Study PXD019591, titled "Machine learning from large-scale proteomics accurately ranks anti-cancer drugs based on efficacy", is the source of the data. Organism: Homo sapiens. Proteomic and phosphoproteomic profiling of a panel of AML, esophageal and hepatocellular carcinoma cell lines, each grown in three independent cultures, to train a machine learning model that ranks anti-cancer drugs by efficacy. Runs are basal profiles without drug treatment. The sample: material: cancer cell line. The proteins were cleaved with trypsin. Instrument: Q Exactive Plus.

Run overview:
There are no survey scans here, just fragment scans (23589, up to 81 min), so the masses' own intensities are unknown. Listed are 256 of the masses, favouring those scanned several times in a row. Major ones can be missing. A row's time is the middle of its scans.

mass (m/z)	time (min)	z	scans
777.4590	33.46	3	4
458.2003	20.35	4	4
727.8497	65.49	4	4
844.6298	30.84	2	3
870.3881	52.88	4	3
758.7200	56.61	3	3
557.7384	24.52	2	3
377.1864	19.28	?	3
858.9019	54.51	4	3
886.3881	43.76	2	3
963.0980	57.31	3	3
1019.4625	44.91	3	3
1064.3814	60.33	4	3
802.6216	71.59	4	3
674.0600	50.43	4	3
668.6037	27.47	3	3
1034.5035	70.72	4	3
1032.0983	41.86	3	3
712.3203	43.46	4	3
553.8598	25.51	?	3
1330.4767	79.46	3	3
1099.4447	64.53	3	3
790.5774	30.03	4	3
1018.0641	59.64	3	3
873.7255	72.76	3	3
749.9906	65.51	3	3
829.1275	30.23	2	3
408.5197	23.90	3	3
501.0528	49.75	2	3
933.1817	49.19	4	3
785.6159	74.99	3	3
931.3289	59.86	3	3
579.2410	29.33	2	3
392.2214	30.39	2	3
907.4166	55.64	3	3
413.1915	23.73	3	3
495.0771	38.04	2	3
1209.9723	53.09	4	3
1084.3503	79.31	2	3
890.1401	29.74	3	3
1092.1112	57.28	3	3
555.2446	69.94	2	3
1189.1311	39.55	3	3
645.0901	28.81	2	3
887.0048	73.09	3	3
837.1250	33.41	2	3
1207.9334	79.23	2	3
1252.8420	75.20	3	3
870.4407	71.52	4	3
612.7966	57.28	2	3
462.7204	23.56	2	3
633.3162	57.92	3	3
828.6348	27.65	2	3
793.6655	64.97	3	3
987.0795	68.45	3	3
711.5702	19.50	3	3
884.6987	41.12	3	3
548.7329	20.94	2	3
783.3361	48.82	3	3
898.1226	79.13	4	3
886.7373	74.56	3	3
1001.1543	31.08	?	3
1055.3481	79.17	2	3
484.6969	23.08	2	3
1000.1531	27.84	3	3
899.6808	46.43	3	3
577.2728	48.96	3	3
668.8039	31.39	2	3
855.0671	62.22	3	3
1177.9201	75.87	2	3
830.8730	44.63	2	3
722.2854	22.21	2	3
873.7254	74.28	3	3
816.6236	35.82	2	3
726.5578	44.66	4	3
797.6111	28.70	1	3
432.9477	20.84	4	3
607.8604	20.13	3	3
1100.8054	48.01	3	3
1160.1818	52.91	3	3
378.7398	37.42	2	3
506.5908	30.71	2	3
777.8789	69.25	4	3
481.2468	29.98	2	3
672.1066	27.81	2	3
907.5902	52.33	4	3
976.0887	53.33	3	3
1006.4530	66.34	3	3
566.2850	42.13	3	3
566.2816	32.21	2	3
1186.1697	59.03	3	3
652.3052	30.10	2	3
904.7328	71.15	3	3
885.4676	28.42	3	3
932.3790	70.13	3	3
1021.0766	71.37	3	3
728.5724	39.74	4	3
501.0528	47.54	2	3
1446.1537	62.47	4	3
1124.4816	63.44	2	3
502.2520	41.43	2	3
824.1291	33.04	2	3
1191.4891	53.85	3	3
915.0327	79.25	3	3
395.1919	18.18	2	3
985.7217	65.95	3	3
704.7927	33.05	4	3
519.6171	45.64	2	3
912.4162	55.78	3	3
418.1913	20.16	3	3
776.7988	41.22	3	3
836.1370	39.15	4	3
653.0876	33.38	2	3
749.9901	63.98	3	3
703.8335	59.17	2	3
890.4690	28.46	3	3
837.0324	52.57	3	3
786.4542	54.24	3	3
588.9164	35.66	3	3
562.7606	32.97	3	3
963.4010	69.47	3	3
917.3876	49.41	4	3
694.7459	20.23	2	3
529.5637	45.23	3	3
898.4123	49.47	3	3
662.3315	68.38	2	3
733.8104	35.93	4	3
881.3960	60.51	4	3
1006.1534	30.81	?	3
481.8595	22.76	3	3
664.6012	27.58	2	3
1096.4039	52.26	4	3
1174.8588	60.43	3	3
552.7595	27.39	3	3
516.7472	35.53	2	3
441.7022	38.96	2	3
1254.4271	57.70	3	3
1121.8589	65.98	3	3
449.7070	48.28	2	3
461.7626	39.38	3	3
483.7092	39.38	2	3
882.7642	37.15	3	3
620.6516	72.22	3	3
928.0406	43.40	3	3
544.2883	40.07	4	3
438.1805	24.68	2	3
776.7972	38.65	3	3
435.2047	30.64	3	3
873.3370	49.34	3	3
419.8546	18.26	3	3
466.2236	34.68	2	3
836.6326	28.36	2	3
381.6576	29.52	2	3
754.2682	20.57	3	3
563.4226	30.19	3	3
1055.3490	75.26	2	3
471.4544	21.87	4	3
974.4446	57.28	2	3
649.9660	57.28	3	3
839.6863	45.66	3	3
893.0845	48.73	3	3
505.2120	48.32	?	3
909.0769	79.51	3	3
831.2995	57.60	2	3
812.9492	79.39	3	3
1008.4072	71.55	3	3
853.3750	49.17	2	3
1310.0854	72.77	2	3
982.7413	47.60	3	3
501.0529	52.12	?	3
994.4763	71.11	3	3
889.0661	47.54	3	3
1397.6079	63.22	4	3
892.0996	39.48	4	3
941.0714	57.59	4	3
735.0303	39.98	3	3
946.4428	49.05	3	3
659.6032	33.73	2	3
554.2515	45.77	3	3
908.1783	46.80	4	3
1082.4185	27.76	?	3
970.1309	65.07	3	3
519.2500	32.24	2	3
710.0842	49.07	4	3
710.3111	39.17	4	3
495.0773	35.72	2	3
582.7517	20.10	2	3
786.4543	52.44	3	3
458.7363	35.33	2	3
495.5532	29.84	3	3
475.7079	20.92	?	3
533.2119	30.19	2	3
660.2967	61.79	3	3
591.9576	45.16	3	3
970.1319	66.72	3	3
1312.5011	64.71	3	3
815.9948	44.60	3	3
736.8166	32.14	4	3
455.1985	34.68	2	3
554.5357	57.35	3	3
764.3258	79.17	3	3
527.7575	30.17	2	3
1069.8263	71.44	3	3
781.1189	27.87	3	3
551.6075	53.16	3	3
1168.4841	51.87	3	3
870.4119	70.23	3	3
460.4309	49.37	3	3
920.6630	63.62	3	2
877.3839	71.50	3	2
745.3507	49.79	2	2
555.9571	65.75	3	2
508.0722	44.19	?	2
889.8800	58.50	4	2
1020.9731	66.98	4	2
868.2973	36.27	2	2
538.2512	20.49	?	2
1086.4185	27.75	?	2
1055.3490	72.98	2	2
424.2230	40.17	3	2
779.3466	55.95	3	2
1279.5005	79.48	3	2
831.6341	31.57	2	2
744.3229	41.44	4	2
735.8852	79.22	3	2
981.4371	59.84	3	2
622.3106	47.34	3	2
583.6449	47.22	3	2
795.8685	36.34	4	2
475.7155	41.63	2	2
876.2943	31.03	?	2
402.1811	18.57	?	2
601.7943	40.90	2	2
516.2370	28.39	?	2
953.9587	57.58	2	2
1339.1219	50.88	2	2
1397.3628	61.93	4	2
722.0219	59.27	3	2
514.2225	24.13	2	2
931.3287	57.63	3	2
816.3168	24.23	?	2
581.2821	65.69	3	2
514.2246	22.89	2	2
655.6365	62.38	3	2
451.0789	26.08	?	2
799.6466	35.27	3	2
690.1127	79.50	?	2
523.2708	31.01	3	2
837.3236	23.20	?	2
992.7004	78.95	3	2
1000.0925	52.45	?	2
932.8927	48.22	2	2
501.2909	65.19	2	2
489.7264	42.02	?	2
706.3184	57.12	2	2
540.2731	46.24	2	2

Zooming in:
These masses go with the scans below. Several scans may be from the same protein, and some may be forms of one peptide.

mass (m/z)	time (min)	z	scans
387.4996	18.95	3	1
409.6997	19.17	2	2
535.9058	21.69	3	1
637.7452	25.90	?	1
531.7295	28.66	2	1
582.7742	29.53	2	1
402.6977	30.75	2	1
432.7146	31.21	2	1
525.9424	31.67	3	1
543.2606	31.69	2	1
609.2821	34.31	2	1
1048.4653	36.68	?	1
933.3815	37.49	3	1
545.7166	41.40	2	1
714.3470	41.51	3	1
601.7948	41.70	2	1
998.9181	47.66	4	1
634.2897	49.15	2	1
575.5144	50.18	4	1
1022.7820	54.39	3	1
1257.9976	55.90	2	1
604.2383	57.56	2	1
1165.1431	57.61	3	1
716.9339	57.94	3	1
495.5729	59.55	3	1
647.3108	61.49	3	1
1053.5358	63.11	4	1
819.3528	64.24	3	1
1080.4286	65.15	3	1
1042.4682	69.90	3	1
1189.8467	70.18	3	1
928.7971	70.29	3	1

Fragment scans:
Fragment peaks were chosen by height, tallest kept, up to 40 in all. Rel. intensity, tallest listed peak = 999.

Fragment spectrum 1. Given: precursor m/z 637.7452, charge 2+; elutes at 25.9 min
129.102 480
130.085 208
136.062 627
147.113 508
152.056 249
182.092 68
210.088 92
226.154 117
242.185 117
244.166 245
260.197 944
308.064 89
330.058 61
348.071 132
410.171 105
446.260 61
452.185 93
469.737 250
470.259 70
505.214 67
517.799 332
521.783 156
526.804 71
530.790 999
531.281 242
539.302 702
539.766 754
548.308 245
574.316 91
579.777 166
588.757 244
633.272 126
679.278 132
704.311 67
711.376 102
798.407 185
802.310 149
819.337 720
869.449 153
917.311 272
Annotation: y1+ at 147.113, y2+ at 260.197, y4+ at 446.260, y5+ at 574.316, y6+ at 711.376, y7+ at 798.407, y8+ at 869.449, y1-H2O+ at 129.102, y1-NH3+ at 130.085, y2-H2O+ at 242.185, y9-H3PO4++ at 469.737, b3-H3PO4+ at 308.064, b9-H3PO4+ at 917.311, prec-H3PO4++ at 588.757, internal-HQAD at 452.185
Leading candidate: S[+79.9663]AS[+79.9663]ASHQADIK, very strong

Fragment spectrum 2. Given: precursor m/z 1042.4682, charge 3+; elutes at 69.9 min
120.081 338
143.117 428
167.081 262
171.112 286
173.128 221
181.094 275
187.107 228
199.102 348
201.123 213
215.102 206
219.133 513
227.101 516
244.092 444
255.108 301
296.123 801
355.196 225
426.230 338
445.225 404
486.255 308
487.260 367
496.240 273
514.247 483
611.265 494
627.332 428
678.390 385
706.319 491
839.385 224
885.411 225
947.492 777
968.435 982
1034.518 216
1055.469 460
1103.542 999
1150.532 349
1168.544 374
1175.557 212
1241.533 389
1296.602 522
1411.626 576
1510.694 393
Annotation: y2+ at 219.133, y4+ at 445.225, b2+ at 171.112, b8+ at 839.385, b9+ at 968.435, b10+ at 1055.469, b11+ at 1168.544, b12+ at 1296.602, b13+ at 1411.626, b13++ at 706.319, b14+ at 1510.694, y2-H2O+ at 201.123, y5-H3PO4+ at 514.247, y6-H3PO4+ at 627.332, y10-H3PO4+ at 1103.542, b11-H2O+ at 1150.532, a2+ at 143.117, internal-DV-CO at 187.107, internal-DV at 215.102, internal-PE at 227.101, internal-QD at 244.092, imm(F) at 120.081
Leading candidate: GISEDSHLESLQDVGQSAAPTFMIS[+79.9663]PETV, strong

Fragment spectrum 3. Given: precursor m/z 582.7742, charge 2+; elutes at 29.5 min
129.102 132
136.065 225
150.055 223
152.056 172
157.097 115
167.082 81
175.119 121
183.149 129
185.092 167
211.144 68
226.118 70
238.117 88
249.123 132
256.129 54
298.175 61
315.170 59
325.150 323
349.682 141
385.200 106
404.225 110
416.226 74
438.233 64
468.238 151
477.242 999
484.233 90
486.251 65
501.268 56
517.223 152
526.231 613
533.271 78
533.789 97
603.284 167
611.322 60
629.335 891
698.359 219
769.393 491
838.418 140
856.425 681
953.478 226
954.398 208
Annotation: y1+ at 175.119, y3+ at 404.225, y5+ at 629.335, y5++ at 315.170, y8+ at 954.398, y9++ at 526.231, b2+ at 211.144, b3+ at 298.175, y5-H2O+ at 611.322, y6-H3PO4+ at 698.359, y6-H3PO4++ at 349.682, y7-H3PO4+ at 769.393, y7-H3PO4++ at 385.200, y8-H3PO4+ at 856.425, y9-H3PO4+ at 953.478, y9-H3PO4++ at 477.242, y9-H2O++ at 517.223, b5-H3PO4+ at 438.233, a2+ at 183.149, prec-H3PO4++ at 533.789, internal-PS-CO at 157.097, internal-PS-H2O at 167.082, internal-PS at 185.092, internal-PQ at 226.118, internal-PSA-H2O at 238.117, internal-PSA at 256.129
Leading candidate: IPSAS[+79.9663]PQTQR, very strong

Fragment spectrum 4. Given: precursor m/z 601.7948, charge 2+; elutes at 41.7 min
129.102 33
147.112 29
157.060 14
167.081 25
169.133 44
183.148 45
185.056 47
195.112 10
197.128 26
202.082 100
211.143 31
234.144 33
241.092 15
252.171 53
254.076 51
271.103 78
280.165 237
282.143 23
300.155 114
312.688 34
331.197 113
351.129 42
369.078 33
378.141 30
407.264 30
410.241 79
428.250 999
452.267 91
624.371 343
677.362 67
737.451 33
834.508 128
Annotation: y1+ at 147.112, y2+ at 234.144, y3+ at 331.197, y4+ at 428.250, y6+ at 624.371, y6++ at 312.688, y7+ at 737.451, y8+ at 834.508, b2+ at 202.082, b3+ at 369.078, y1-H2O+ at 129.102, y4-H2O+ at 410.241, y9-H3PO4++ at 452.267, b2-NH3+ at 185.056, b3-H3PO4+ at 271.103, b7-H3PO4+ at 677.362, internal-PV-CO at 169.133, internal-PL-CO at 183.148, internal-PP at 195.112, internal-PV at 197.128, internal-PL at 211.143, internal-PPS at 282.143, internal-S[+79.9663]PL at 378.141, internal-PLPV at 407.264
Leading candidate: SNS[+79.9663]PLPVPPSK, very strong

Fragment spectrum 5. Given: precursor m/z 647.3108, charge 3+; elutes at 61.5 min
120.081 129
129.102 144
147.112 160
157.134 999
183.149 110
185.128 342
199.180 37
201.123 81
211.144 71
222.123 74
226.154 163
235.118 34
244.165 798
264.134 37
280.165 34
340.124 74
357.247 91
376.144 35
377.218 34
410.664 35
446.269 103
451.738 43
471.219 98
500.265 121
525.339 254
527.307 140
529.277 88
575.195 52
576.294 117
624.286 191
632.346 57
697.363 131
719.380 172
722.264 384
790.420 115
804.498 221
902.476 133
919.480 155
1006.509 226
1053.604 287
Annotation: y1+ at 147.112, y2+ at 244.165, y3+ at 357.247, y5+ at 525.339, y8+ at 902.476, y8++ at 451.738, y9++ at 500.265, b2+ at 185.128, y1-H2O+ at 129.102, y2-H2O+ at 226.154, y8-H3PO4+ at 804.498, a2+ at 157.134, internal-PL-CO at 183.149, internal-LS at 201.123, internal-PL at 211.144
Leading candidate: ALSSGGSITS[+79.9663]PPLS[+79.9663]PALPK, very weak / ALSSGGS[+79.9663]ITSPPLS[+79.9663]PALPK, very weak / ALSSGGSIT[+79.9663]SPPLS[+79.9663]PALPK, very weak / ALSS[+79.9663]GGSITSPPLS[+79.9663]PALPK, very weak
The fragments leave the site open.

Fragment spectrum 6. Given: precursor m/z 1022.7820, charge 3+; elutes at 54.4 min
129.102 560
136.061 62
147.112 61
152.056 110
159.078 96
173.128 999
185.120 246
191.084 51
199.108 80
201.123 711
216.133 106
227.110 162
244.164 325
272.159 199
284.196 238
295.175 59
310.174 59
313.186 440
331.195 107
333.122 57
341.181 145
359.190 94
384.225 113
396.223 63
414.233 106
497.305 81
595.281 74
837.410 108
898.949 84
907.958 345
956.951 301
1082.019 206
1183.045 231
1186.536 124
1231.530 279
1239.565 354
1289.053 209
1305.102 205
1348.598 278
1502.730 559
Annotation: y1+ at 147.112, y2+ at 244.164, y5+ at 595.281, y7+ at 837.410, y10+ at 1186.536, y17++ at 956.951, y23++ at 1289.053, b2+ at 201.123, b3+ at 272.159, b4+ at 359.190, y1-H2O+ at 129.102, y3-H3PO4+ at 313.186, y4-H3PO4+ at 384.225, y5-H3PO4+ at 497.305, y14-H3PO4+ at 1502.730, y17-H3PO4++ at 907.958, y20-H3PO4++ at 1082.019, y22-H3PO4++ at 1183.045, b4-H2O+ at 341.181, a2+ at 173.128, a4+ at 331.195, internal-AS at 159.078, internal-TP at 199.108, internal-SK at 216.133, internal-SMN at 333.122, internal-TPSK at 414.233
Leading candidate: SLASMNSDC[+57.0215]STPSKPTSESFDLELAS[+79.9663]PK, very strong

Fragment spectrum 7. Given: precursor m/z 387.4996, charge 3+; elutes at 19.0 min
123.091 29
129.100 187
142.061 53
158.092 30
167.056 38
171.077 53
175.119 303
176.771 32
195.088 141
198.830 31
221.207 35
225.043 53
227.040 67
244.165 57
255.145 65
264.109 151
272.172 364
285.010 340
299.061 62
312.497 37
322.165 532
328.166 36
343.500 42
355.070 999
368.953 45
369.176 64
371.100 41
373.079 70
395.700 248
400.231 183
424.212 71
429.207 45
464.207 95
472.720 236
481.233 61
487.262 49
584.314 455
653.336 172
Annotation: y1+ at 175.119, y2+ at 272.172, y3+ at 400.231, y4+ at 487.262, y5+ at 584.314, y1-NH3+ at 158.092, y2-NH3+ at 255.145, y6-H3PO4+ at 653.336, y7-H3PO4++ at 395.700, y8-H3PO4++ at 424.212, y9-H3PO4++ at 481.233
Leading candidate: TNGHS[+79.9663]PSQPR, very strong

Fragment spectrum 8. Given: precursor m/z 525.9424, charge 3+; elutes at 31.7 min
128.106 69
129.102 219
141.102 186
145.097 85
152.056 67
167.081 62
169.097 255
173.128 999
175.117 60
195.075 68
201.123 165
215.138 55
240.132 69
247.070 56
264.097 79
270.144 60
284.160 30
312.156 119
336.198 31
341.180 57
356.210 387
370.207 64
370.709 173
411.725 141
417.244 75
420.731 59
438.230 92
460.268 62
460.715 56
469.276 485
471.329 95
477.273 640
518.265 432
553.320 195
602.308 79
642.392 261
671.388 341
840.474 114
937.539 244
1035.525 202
Annotation: y4+ at 471.329, y10+ at 1035.525, y10++ at 518.265, y12++ at 602.308, b2+ at 201.123, y1-H2O+ at 129.102, y10-H3PO4+ at 937.539, y10-H3PO4++ at 469.276, y12-H3PO4++ at 553.320, b3-H2O+ at 284.160, a2+ at 173.128, internal-AP-CO at 141.102, internal-AP at 169.097, internal-APA at 240.132, internal-TAP at 270.144, internal-TAPA at 341.180
Leading candidate: TVTAPAPAATGS[+79.9663]PVKK, moderate / TVTAPAPAAT[+79.9663]GSPVKK, very weak
The fragments leave the site open.

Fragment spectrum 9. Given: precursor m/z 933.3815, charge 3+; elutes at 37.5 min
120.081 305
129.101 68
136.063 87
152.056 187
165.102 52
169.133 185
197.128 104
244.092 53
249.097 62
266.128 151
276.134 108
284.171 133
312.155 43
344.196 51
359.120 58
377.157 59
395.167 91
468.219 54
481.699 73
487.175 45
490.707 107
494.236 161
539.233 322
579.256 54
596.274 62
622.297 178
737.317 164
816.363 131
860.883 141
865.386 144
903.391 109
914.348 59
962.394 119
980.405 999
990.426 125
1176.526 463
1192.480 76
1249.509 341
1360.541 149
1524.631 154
Annotation: y2+ at 284.171, y7+ at 914.348, b2+ at 266.128, b3+ at 395.167, b4+ at 494.236, b5+ at 622.297, b6+ at 737.317, b7+ at 865.386, b8+ at 980.405, b8++ at 490.707, b9++ at 539.233, b10+ at 1176.526, y1-H2O+ at 129.101, y4-H3PO4+ at 468.219, y5-H3PO4+ at 596.274, y7-H3PO4+ at 816.363, y8-H3PO4+ at 903.391, y9-H3PO4+ at 990.426, y11-H3PO4+ at 1192.480, y12-H3PO4+ at 1249.509, y14-H3PO4+ at 1524.631, y16-H3PO4++ at 860.883, b2-NH3+ at 249.097, b3-H2O+ at 377.157, b8-H2O+ at 962.394, b8-H2O++ at 481.699, internal-PV-CO at 169.133, internal-PV at 197.128, internal-QD at 244.092, internal-FQ at 276.134, internal-DPV at 312.155, internal-PVF at 344.196, internal-DQD at 359.120, internal-QDQD at 487.175, imm(F) at 120.081
Leading candidate: HQEVQDQDPVFQGSDSSGYQS[+79.9663]DHK, very strong

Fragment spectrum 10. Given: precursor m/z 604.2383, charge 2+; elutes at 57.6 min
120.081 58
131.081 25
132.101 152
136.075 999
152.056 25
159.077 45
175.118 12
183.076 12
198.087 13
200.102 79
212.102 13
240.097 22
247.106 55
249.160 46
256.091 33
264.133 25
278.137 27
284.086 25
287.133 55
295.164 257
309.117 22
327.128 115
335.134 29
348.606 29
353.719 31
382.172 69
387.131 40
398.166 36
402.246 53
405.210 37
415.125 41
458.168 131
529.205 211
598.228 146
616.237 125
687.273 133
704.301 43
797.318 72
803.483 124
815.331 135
Annotation: none made
Leading candidate: no confident match

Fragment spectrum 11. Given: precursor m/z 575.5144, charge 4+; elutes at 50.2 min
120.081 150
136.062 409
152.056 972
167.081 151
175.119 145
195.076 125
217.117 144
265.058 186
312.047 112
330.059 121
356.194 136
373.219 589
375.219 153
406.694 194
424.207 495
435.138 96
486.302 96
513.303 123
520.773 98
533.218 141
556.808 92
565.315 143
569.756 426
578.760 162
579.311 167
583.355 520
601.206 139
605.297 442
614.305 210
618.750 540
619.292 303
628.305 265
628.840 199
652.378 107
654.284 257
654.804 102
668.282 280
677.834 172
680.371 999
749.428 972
Annotation: y1+ at 175.119, y3+ at 373.219, y4+ at 486.302, y5+ at 583.355, y7++ at 424.207, y3-NH3+ at 356.194, y6-H3PO4+ at 652.378, y7-H3PO4+ at 749.428, y7-H3PO4++ at 375.219, b3-H2O+ at 435.138, b8-H2O++ at 533.218, b10-H3PO4++ at 578.760, b10-H2O++ at 618.750, b11-H3PO4++ at 628.305, b11-H2O++ at 668.282, b12-H3PO4++ at 677.834, internal-S[+79.9663]P at 265.058
Leading candidate: ERS[+79.9663]PS[+79.9663]PLRGNVVPS[+79.9663]PLPTR, moderate

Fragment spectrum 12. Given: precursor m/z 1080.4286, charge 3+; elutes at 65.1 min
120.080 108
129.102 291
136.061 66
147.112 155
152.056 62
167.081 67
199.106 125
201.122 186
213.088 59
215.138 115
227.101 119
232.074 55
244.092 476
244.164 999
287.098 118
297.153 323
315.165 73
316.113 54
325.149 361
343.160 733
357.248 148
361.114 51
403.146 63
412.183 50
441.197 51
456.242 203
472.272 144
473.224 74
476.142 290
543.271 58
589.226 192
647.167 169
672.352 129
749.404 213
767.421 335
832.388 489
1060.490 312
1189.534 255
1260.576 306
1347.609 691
Annotation: y1+ at 147.112, y2+ at 244.164, y3+ at 357.248, y4+ at 472.272, y6+ at 672.352, y7+ at 832.388, y9+ at 1060.490, y10+ at 1189.534, y11+ at 1260.576, y12+ at 1347.609, b2+ at 244.092, b3+ at 343.160, b4+ at 456.242, b5+ at 543.271, y1-H2O+ at 129.102, b3-H2O+ at 325.149, a3+ at 315.165, internal-PE-CO at 199.106, internal-IS at 201.122, internal-PE at 227.101, internal-C[+57.0215]A at 232.074, internal-GND at 287.098, internal-AED at 316.113, internal-C[+57.0215]AE at 361.114, internal-SAED at 403.146, internal-C[+57.0215]AED at 476.142
Leading candidate: ENVISS[+79.9663]S[+79.9663]PEDSGMGNDISAEDIC[+57.0215]AEDIPK, weak / ENVISSS[+79.9663]PEDS[+79.9663]GMGNDISAEDIC[+57.0215]AEDIPK, weak / ENVISS[+79.9663]SPEDS[+79.9663]GMGNDISAEDIC[+57.0215]AEDIPK, very weak / ENVIS[+79.9663]SS[+79.9663]PEDSGMGNDISAEDIC[+57.0215]AEDIPK, very weak
The fragments leave the site open.

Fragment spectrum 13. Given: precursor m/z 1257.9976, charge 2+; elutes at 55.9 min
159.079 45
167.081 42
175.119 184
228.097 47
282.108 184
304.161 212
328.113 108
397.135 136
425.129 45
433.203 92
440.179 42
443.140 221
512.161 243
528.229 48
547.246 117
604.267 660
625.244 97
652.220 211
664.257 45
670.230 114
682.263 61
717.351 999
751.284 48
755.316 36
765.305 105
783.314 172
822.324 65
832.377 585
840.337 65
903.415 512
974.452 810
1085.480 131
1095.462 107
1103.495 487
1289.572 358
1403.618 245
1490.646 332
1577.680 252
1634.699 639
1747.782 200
Annotation: y1+ at 175.119, y2+ at 304.161, y3+ at 433.203, y4+ at 547.246, y5+ at 604.267, y6+ at 717.351, y7+ at 832.377, y8+ at 903.415, y9+ at 974.452, y10+ at 1103.495, y11+ at 1289.572, y12+ at 1403.618, y13+ at 1490.646, y14+ at 1577.680, y15+ at 1634.699, y16+ at 1747.782, y20++ at 1095.462, b2+ at 159.079, y10-H2O+ at 1085.480, b3-H3PO4+ at 228.097, b5-H3PO4+ at 440.179, b7-H3PO4+ at 670.230, b8-H3PO4+ at 783.314, b9-H3PO4+ at 840.337, internal-PDD at 328.113, internal-PDDD at 443.140
Leading candidate: SAS[+79.9663]PDDDLGSSNWEAADLGNEER, strong

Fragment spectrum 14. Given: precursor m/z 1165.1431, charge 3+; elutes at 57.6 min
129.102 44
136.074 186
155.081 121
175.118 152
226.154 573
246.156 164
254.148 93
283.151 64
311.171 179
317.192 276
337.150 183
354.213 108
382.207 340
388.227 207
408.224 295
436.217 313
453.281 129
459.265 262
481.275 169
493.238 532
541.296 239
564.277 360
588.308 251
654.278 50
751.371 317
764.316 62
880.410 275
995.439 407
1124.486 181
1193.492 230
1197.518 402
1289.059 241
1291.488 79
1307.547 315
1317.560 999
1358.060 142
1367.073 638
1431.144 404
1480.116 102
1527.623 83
Annotation: y1+ at 175.118, y2+ at 246.156, y3+ at 317.192, y4+ at 388.227, y5+ at 459.265, y6+ at 588.308, y7+ at 751.371, y8+ at 880.410, y9+ at 995.439, y10+ at 1124.486, y11+ at 1291.488, b4+ at 337.150, b5+ at 436.217, b6+ at 493.238, b7+ at 564.277, y11-H3PO4+ at 1193.492, y12-H3PO4+ at 1307.547, y12-H3PO4++ at 654.278, y14-H3PO4+ at 1527.623, y14-H3PO4++ at 764.316, a2+ at 155.081, a5+ at 408.224, internal-PGV at 254.148, internal-PGVG at 311.171, internal-PGVGA at 382.207, internal-PGVGAV at 481.275, imm(Y) at 136.074
Leading candidate: [-17.0265]-QAPGVGAVGGGS[+79.9663]PEREEVGAGYNS[+79.9663]EDEYEAAAAR, very strong

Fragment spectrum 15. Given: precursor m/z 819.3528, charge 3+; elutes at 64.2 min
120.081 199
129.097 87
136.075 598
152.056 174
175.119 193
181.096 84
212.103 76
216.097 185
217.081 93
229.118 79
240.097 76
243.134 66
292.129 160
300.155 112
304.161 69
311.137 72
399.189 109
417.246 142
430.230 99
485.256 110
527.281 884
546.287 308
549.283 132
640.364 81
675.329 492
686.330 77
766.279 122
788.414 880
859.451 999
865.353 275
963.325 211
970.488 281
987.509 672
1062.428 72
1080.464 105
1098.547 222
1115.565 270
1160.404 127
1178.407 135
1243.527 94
Annotation: y1+ at 175.119, y2+ at 304.161, y3+ at 417.246, y4+ at 546.287, y5+ at 675.329, y6+ at 788.414, y7+ at 859.451, y7++ at 430.230, y8+ at 987.509, y9+ at 1115.565, b2+ at 217.081, b8+ at 963.325, b10+ at 1178.407, y8-NH3+ at 970.488, y8-H2O++ at 485.256, y9-NH3+ at 1098.547, y9-H2O++ at 549.283, b7-H3PO4+ at 766.279, b8-H3PO4+ at 865.353, b10-H2O+ at 1160.404, internal-SQ at 216.097, internal-LE at 243.134, internal-QY at 292.129, imm(Y) at 136.075
Leading candidate: SES[+79.9663]PDHMVSQYQQALEEIER, very strong

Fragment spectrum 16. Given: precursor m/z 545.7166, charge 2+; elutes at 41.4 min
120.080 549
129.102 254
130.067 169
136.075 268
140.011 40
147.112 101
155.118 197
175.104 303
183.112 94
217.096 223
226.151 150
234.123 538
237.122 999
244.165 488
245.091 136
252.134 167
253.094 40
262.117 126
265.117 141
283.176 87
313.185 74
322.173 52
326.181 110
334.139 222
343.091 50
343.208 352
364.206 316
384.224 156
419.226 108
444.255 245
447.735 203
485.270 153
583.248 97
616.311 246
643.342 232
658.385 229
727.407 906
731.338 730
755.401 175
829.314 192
Annotation: y1+ at 147.112, y2+ at 244.165, y5+ at 583.248, y7+ at 829.314, b2+ at 262.117, y1-H2O+ at 129.102, y3-H3PO4+ at 313.185, y4-H3PO4+ at 384.224, y5-H3PO4+ at 485.270, y6-H3PO4+ at 616.311, y7-H3PO4+ at 731.338, b2-NH3+ at 245.091, a2+ at 234.123, imm(F) at 120.080
Leading candidate: NFDMTAS[+79.9663]PK, very strong

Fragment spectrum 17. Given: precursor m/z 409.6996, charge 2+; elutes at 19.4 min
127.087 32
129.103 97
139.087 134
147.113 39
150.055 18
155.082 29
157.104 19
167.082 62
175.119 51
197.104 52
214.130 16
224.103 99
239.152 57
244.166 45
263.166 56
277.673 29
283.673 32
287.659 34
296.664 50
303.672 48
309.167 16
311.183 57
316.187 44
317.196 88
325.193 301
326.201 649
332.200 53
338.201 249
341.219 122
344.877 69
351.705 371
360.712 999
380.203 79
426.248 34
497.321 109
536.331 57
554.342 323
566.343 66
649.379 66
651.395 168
Annotation: y1+ at 147.113, y2+ at 244.166, y3+ at 341.219, y4+ at 497.321, y5+ at 554.342, y5++ at 277.673, y6+ at 651.395, y6++ at 326.201, y1-H2O+ at 129.103, b2-H3PO4+ at 167.082, b3-H3PO4+ at 224.103, b4-H3PO4+ at 380.203, b6-H3PO4++ at 287.659, prec-H3PO4++ at 360.712, internal-PG-CO at 127.087, internal-PG at 155.082, internal-GR at 214.130, internal-PGR at 311.183
Leading candidate: S[+79.9663]PGRPPK, very strong

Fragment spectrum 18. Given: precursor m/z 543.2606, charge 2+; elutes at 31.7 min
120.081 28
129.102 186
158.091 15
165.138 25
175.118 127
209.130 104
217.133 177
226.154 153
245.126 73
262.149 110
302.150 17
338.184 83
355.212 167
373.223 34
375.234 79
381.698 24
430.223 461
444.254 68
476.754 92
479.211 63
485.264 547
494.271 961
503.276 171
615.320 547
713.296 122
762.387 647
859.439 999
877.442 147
Annotation: y1+ at 175.118, y2+ at 262.149, y3+ at 375.234, y6+ at 713.296, y8++ at 479.211, b2+ at 226.154, b3+ at 373.223, y1-NH3+ at 158.091, y2-NH3+ at 245.126, y4-H3PO4+ at 444.254, y6-H3PO4+ at 615.320, y7-H3PO4+ at 762.387, y7-H3PO4++ at 381.698, y8-H3PO4+ at 859.439, y8-H3PO4++ at 430.223, b2-NH3+ at 209.130, b3-H2O+ at 355.212, prec-H3PO4++ at 494.271, internal-PFG at 302.150, imm(F) at 120.081
Leading candidate: KPFGNS[+79.9663]ISR, very strong

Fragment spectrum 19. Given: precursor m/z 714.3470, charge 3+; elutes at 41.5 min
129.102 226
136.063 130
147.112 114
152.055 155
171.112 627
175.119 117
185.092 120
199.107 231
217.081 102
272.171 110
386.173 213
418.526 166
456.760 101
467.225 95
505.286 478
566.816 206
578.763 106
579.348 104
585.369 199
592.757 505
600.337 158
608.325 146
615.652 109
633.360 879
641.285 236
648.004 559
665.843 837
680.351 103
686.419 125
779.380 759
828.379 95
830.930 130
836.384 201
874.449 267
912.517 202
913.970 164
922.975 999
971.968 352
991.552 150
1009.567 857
Annotation: y1+ at 175.119, y5+ at 585.369, y6+ at 686.419, y8+ at 912.517, y8++ at 456.760, y9+ at 1009.567, y9++ at 505.286, y18++ at 971.968, b2+ at 199.107, y9-H2O+ at 991.552, y11-H3PO4++ at 608.325, y13-H3PO4++ at 680.351, y16-H3PO4++ at 830.930, y17-H3PO4++ at 874.449, y18-H3PO4++ at 922.975, a2+ at 171.112, internal-PS at 185.092
Leading candidate: TPPSTTVGSHS[+79.9663]PPETPVLTR, strong

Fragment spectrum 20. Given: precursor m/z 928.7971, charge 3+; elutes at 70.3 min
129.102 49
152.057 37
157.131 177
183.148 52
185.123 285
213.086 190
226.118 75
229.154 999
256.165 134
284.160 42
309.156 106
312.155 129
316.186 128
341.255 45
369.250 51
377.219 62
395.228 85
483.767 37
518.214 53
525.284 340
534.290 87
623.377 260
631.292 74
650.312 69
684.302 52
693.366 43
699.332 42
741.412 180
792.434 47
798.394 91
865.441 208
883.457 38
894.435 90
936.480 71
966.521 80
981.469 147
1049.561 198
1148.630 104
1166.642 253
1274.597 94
Annotation: none made
Leading candidate: not identified

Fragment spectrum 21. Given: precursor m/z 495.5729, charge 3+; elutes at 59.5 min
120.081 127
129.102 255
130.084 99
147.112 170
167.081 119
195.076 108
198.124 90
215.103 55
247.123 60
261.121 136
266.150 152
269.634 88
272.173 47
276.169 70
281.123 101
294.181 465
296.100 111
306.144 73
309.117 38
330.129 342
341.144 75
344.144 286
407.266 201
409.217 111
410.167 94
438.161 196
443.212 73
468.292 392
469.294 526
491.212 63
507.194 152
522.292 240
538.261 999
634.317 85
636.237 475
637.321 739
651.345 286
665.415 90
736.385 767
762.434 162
Annotation: y1+ at 147.112, y2+ at 294.181, y3+ at 407.266, y4+ at 522.292, y5+ at 637.321, y6+ at 736.385, b2+ at 296.100, b4+ at 507.194, b5+ at 636.237, y1-H2O+ at 129.102, y1-NH3+ at 130.084, y2-H2O+ at 276.169, b2-H3PO4+ at 198.124, b4-H3PO4+ at 409.217, b5-H3PO4+ at 538.261, b5-H3PO4++ at 269.634, b6-H3PO4+ at 651.345, internal-VD at 215.103, internal-VDD at 330.129, internal-PNE at 341.144, internal-DDL at 344.144, internal-LVDD at 443.212, internal-DDLF at 491.212, imm(F) at 120.081
Leading candidate: KS[+79.9663]PNELVDDLFK, very strong

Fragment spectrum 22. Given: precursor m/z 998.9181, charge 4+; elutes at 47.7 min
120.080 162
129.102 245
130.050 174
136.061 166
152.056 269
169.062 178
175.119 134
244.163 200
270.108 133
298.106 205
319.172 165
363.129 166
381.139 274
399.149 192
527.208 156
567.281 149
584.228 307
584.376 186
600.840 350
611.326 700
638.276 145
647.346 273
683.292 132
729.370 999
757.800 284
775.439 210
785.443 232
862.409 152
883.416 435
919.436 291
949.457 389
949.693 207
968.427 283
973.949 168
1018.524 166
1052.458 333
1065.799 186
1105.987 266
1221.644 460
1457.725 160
Annotation: y1+ at 175.119, y3+ at 319.172, y6+ at 647.346, y7+ at 775.439, y9+ at 1018.524, y10++ at 567.281, y13+ at 1457.725, y13++ at 729.370, y17-H3PO4++ at 968.427, y19-H3PO4++ at 1105.987, b2-H2O+ at 169.062, b3-H2O+ at 298.106, b4-H2O+ at 399.149, b5-H2O+ at 527.208, b6-H2O+ at 584.228, b7-H2O+ at 683.292, imm(F) at 120.080
Leading candidate: EGETQGVAFEHESPADFQNS[+79.9663]QS[+79.9663]PVQDQDKSQLSGR, moderate / EGETQGVAFEHES[+79.9663]PADFQNSQS[+79.9663]PVQDQDKSQLSGR, very weak / EGETQGVAFEHES[+79.9663]PADFQNS[+79.9663]QSPVQDQDKSQLSGR, very weak
The fragments leave the site open.

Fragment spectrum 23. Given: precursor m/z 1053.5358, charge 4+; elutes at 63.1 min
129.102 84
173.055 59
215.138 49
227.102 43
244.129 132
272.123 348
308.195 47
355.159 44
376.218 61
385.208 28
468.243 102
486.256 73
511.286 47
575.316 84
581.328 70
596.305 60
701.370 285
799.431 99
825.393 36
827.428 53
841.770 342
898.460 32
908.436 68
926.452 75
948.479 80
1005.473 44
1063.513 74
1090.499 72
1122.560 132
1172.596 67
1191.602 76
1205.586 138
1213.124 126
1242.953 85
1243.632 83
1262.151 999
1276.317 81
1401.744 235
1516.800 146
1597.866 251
Annotation: y3+ at 376.218, y5+ at 575.316, y8+ at 948.479, y9+ at 1063.513, y10+ at 1191.602, y10++ at 596.305, y12+ at 1401.744, y12++ at 701.370, y14+ at 1597.866, y14++ at 799.431, y23++ at 1262.151, y23+++ at 841.770, y35+++ at 1276.317, b2+ at 173.055, b3+ at 272.123, b4+ at 385.208, b5+ at 486.256, b9+ at 898.460, y1-H2O+ at 129.102, b5-H2O+ at 468.243, b6-H2O+ at 581.328, b23-H3PO4++ at 1172.596, a3+ at 244.129, internal-LT at 215.138, internal-PPL at 308.195, internal-PAKDV at 511.286
Leading candidate: DGVLTLANNVT[+79.9663]PAKDVPPLSETEATPVPIKDMEIAQTQK, strong

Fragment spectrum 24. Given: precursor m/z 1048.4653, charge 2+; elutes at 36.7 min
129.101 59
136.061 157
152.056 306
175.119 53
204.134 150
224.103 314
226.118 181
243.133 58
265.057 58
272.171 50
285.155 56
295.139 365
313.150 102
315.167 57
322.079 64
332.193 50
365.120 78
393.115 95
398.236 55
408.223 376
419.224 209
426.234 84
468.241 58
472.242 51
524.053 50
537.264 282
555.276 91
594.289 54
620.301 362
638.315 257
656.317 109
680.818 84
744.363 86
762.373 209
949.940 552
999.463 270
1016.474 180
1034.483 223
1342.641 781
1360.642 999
Annotation: y2+ at 204.134, y3+ at 332.193, y4+ at 419.224, y8+ at 762.373, y11+ at 1034.483, y15+ at 1360.642, y15++ at 680.818, b2+ at 265.057, b3+ at 322.079, b4+ at 393.115, y1-H2O+ at 129.101, y3-NH3+ at 315.167, y8-H2O+ at 744.363, y11-H2O+ at 1016.474, y15-H2O+ at 1342.641, b3-H3PO4+ at 224.103, b4-H3PO4+ at 295.139, b5-H3PO4+ at 408.223, b6-H3PO4+ at 537.264, b7-H3PO4+ at 638.315, a4+ at 365.120, internal-PGA at 226.118, internal-LE at 243.133, internal-PGALE at 468.241
Leading candidate: S[+79.9663]PGALETPSAAGSQGNTASQGK, moderate / SPGALET[+79.9663]PSAAGSQGNTASQGK, very weak / SPGALETPS[+79.9663]AAGSQGNTASQGK, very weak
The fragments leave the site open.

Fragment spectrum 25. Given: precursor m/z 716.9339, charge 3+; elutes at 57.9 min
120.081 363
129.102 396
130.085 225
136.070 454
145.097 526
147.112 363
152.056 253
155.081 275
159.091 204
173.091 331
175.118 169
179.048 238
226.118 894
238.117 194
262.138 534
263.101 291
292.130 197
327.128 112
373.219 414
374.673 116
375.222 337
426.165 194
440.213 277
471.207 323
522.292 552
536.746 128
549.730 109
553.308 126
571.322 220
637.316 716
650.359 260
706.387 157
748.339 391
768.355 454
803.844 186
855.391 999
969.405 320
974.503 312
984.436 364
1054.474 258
Annotation: y1+ at 147.112, y2+ at 262.138, y3+ at 375.222, y4+ at 522.292, y5+ at 637.316, y6+ at 768.355, y7+ at 855.391, y8+ at 984.436, b2+ at 173.091, y1-H2O+ at 129.102, y1-NH3+ at 130.085, b2-H2O+ at 155.081, a2+ at 145.097, internal-DF at 263.101, imm(F) at 120.081
Leading candidate: ATS[+79.9663]SHFS[+79.9663]ASEESMDFLDK, very weak / ATSS[+79.9663]HFS[+79.9663]ASEESMDFLDK, very weak / ATSSHFS[+79.9663]AS[+79.9663]EESMDFLDK, very weak / ATS[+79.9663]SHFSAS[+79.9663]EESMDFLDK, very weak
The fragments leave the site open.

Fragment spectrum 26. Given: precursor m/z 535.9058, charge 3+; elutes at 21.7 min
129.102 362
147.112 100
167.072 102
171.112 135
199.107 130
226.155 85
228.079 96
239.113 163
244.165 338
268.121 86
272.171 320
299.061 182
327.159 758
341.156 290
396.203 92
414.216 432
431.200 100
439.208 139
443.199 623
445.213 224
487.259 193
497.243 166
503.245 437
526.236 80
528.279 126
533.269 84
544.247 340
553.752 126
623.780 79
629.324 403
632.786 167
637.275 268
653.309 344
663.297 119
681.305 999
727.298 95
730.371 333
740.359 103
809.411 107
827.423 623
Annotation: y1+ at 147.112, y2+ at 244.165, y7+ at 727.298, b4+ at 443.199, b5+ at 544.247, b6+ at 681.305, b6++ at 341.156, y1-H2O+ at 129.102, y2-H2O+ at 226.155, y6-H3PO4+ at 528.279, y7-H3PO4+ at 629.324, y8-H3PO4+ at 730.371, y9-H3PO4+ at 827.423, y9-H3PO4++ at 414.216, y11-H3PO4++ at 533.269, b5-H2O+ at 526.236, b6-H2O+ at 663.297, b8-H2O++ at 431.200, b11-H3PO4++ at 553.752, b13-H3PO4++ at 632.786, a6+ at 653.309, prec-H3PO4+++ at 503.245, internal-PT-CO at 171.112, internal-PT at 199.107, internal-TH at 239.113
Leading candidate: GRNDTHPTTGS[+79.9663]ASPK, weak / GRNDTHPTTGSAS[+79.9663]PK, weak
The fragments leave the site open.

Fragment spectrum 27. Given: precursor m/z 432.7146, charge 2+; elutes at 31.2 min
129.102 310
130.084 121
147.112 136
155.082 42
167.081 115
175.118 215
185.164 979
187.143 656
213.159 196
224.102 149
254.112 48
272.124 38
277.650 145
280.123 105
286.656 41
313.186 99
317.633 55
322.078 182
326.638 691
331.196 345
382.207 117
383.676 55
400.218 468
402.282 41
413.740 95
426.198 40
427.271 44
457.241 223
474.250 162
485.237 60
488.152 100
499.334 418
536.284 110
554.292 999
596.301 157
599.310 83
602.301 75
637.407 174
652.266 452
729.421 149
Annotation: y1+ at 147.112, y3+ at 331.196, y6+ at 652.266, y6++ at 326.638, b2+ at 213.159, y1-H2O+ at 129.102, y1-NH3+ at 130.084, y3-H2O+ at 313.186, y4-H3PO4+ at 400.218, y5-H3PO4+ at 457.241, y6-H3PO4+ at 554.292, y6-H3PO4++ at 277.650, y6-H2O++ at 317.633, a2+ at 185.164, internal-PG at 155.082, internal-PGS[+79.9663] at 322.078
Leading candidate: VLPGS[+79.9663]PSK, very strong

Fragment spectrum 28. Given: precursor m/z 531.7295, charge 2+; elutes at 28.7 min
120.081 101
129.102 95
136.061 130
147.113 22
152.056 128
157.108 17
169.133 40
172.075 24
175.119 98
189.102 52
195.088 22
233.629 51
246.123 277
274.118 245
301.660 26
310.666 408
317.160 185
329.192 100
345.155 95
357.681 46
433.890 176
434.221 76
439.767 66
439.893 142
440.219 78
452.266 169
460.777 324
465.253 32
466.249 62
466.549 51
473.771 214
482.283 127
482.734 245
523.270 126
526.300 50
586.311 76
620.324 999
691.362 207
Annotation: y1+ at 175.119, y3+ at 329.192, y4+ at 466.249, y5+ at 523.270, y6+ at 620.324, y6++ at 310.666, y7+ at 691.362, y1-H2O+ at 157.108, b3-H3PO4+ at 274.118, b4-H3PO4+ at 345.155, prec-H3PO4++ at 482.734, internal-GH at 195.088, imm(F) at 120.081
Leading candidate: GS[+79.9663]FAPGHGPR, very strong

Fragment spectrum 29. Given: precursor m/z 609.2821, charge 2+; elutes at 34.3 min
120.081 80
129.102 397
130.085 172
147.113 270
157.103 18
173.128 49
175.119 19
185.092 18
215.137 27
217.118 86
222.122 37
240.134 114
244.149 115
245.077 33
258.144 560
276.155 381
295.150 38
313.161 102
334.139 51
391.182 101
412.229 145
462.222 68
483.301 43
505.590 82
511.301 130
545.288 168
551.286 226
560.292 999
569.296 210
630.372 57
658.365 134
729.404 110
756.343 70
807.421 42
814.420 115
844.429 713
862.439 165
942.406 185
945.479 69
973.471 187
Annotation: y1+ at 147.113, y2+ at 276.155, y3+ at 391.182, y4+ at 462.222, y7+ at 807.421, b6+ at 756.343, b8+ at 942.406, y1-H2O+ at 129.102, y1-NH3+ at 130.085, y2-H2O+ at 258.144, b3-H3PO4+ at 313.161, b4-H3PO4+ at 412.229, b5-H3PO4+ at 511.301, b6-H3PO4+ at 658.365, b7-H3PO4+ at 729.404, b8-H3PO4+ at 844.429, b9-H3PO4+ at 973.471, prec-H3PO4++ at 560.292, internal-DE at 245.077, internal-FAD at 334.139, imm(F) at 120.081
Leading candidate: RSS[+79.9663]VVFADEK, moderate / RS[+79.9663]SVVFADEK, very weak
The fragments leave the site open.

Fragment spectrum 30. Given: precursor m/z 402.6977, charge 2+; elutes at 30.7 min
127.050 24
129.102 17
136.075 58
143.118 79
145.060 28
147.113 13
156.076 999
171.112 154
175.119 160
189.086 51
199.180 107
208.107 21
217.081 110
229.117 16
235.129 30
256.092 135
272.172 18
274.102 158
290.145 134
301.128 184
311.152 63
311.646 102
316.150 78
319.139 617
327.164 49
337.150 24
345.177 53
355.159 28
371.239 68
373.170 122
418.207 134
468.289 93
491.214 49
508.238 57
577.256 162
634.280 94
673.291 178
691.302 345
Annotation: y1+ at 156.076, y2+ at 319.139, y3+ at 418.207, y5+ at 634.280, y6+ at 691.302, b2+ at 171.112, y2-H2O+ at 301.128, y6-H2O+ at 673.291, y6-H2O++ at 337.150, a2+ at 143.118, internal-GS-H2O at 127.050, internal-GS at 145.060, internal-SE-CO at 189.086, internal-SE at 217.081, internal-EV at 229.117, internal-GSE-H2O at 256.092, internal-GSE at 274.102, internal-SEV at 316.150, internal-GSEV at 373.170, imm(Y) at 136.075
Leading candidate: IGSEVYH, very strong

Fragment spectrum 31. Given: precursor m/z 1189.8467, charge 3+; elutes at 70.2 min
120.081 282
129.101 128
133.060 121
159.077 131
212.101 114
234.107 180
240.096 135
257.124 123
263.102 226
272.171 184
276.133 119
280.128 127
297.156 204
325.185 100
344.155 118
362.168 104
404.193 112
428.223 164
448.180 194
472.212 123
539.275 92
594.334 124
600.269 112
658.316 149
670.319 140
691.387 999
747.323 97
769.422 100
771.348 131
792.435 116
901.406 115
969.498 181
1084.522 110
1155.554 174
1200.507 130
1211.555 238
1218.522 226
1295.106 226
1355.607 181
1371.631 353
Annotation: y2+ at 272.171, y5+ at 594.334, y6+ at 691.387, y7+ at 792.435, b2+ at 212.101, b3+ at 325.185
Leading candidate: NPLIGLLGEYGGDSDY[+79.9663]EEEEEEEQTPPPQPR, very weak / NPLIGLLGEY[+79.9663]GGDSDYEEEEEEEQTPPPQPR, very weak / NPLIGLLGEYGGDS[+79.9663]DYEEEEEEEQTPPPQPR, very weak / NPLIGLLGEYGGDSDYEEEEEEEQT[+79.9663]PPPQPR, very weak
The fragments leave the site open.

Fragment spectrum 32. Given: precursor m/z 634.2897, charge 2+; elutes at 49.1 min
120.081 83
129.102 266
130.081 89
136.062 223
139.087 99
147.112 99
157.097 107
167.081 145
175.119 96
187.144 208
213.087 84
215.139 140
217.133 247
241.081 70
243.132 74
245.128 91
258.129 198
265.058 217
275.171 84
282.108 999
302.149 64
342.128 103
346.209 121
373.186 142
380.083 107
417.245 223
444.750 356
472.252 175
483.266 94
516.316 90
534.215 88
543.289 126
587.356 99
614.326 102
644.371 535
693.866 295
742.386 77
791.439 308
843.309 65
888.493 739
Annotation: y1+ at 147.112, y2+ at 275.171, y3+ at 346.209, y4+ at 417.245, y5+ at 516.316, y6+ at 587.356, y7+ at 644.371, y8+ at 791.439, y9+ at 888.493, y9++ at 444.750, b2+ at 265.058, b3+ at 380.083, y1-H2O+ at 129.102, b2-H3PO4+ at 167.081, b3-H3PO4+ at 282.108, internal-PD at 213.087, internal-PF-CO at 217.133, internal-PF at 245.128, internal-PFG at 302.149, internal-PFGA at 373.186, internal-PFGAV at 472.252, internal-PFGAVA at 543.289, imm(F) at 120.081
Leading candidate: S[+79.9663]PDPFGAVAAQK, very strong

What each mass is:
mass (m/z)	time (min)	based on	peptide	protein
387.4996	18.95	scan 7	TNGHS[+79.9663]PSQPR	PALM2AKAP2
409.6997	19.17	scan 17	S[+79.9663]PGRPPK	LBR
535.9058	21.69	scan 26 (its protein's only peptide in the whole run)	GRNDTHPTTGS[+79.9663]ASPK (site uncertain)	CD33 (rests on one peptide)
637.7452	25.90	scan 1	S[+79.9663]AS[+79.9663]ASHQADIK	LBR
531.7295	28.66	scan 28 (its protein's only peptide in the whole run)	GS[+79.9663]FAPGHGPR	TMEM160 (rests on one peptide)
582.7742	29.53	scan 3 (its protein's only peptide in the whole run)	IPSAS[+79.9663]PQTQR	MAP3K1 (rests on one peptide)
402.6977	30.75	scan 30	IGSEVYH	ENO1 of Saccharomyces cerevisiae, a contaminant
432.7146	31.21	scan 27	VLPGS[+79.9663]PSK	TK1
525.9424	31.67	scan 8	TVTAPAPAATGS[+79.9663]PVKK (site uncertain)	ZMYND8
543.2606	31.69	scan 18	KPFGNS[+79.9663]ISR	LBR
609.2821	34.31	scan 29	RSS[+79.9663]VVFADEK (site uncertain)	DOCK2
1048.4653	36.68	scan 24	S[+79.9663]PGALETPSAAGSQGNTASQGK (site uncertain)	PALM2AKAP2
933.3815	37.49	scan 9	HQEVQDQDPVFQGSDSSGYQS[+79.9663]DHK	POLR1F
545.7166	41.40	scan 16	NFDMTAS[+79.9663]PK	ZMYND8
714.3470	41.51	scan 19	TPPSTTVGSHS[+79.9663]PPETPVLTR	ZMYND8
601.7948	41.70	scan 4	SNS[+79.9663]PLPVPPSK	SRSF6
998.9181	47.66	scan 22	EGETQGVAFEHESPADFQNS[+79.9663]QS[+79.9663]PVQDQDKSQLSGR (site uncertain)	RBM6
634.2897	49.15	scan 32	S[+79.9663]PDPFGAVAAQK	TSC22D4
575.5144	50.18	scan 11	ERS[+79.9663]PS[+79.9663]PLRGNVVPS[+79.9663]PLPTR (uncertain)	CARHSP1, if the peptide is right
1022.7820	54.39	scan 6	SLASMNSDC[+57.0215]STPSKPTSESFDLELAS[+79.9663]PK	DOCK2
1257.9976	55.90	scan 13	SAS[+79.9663]PDDDLGSSNWEAADLGNEER	SMAP
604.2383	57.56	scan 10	not assigned	-
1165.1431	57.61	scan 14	[-17.0265]-QAPGVGAVGGGS[+79.9663]PEREEVGAGYNS[+79.9663]EDEYEAAAAR	OTUD5
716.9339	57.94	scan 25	ATS[+79.9663]SHFS[+79.9663]ASEESMDFLDK (only a guess)	ZMYND8, if the peptide is right
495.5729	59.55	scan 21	KS[+79.9663]PNELVDDLFK	NSFL1C
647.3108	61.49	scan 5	ALSSGGSITS[+79.9663]PPLS[+79.9663]PALPK (only a guess)	GIGYF2, if the peptide is right
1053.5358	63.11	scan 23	DGVLTLANNVT[+79.9663]PAKDVPPLSETEATPVPIKDMEIAQTQK	MAP4
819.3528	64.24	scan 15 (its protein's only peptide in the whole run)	SES[+79.9663]PDHMVSQYQQALEEIER	MORC3 (rests on one peptide)
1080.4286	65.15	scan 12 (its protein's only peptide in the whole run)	ENVISS[+79.9663]S[+79.9663]PEDSGMGNDISAEDIC[+57.0215]AEDIPK (site uncertain)	ZBTB11 (rests on one peptide)
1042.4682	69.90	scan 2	GISEDSHLESLQDVGQSAAPTFMIS[+79.9663]PETV	MAP4
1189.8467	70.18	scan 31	NPLIGLLGEYGGDSDY[+79.9663]EEEEEEEQTPPPQPR (only a guess)	RBM6, if the peptide is right
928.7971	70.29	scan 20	not assigned	-

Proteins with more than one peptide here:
- Scans 1, 17 and 18: 3 peptides of Delta(14)-sterol reductase LBR (LBR, Q14739). These scans cover residues 86-92, 97-107 and 123-131 of its 615 residues.
- Scans 2 and 23: 2 peptides of Microtubule-associated protein 4 (MAP4, P27816). These scans cover residues 561-628 of its 1152 residues.
- Scans 6 and 29: 2 peptides of Dedicator of cytokinesis protein 2 (DOCK2, Q92608). These scans cover residues 1647-1674 and 1704-1713 of its 1830 residues.
- Scans 7 and 24: 2 peptides of PALM2-AKAP2 fusion protein (PALM2AKAP2, Q9Y2D5). These scans cover residues 362-371 and 624-645 of its 1103 residues.
- Scans 8, 16 and 19: 3 peptides of MYND-type zinc finger-containing chromatin reader ZMYND8 (ZMYND8, Q9ULU4). These scans cover residues 400-408, 746-765 and 786-801 of its 1186 residues. Scan 25 may belong here too.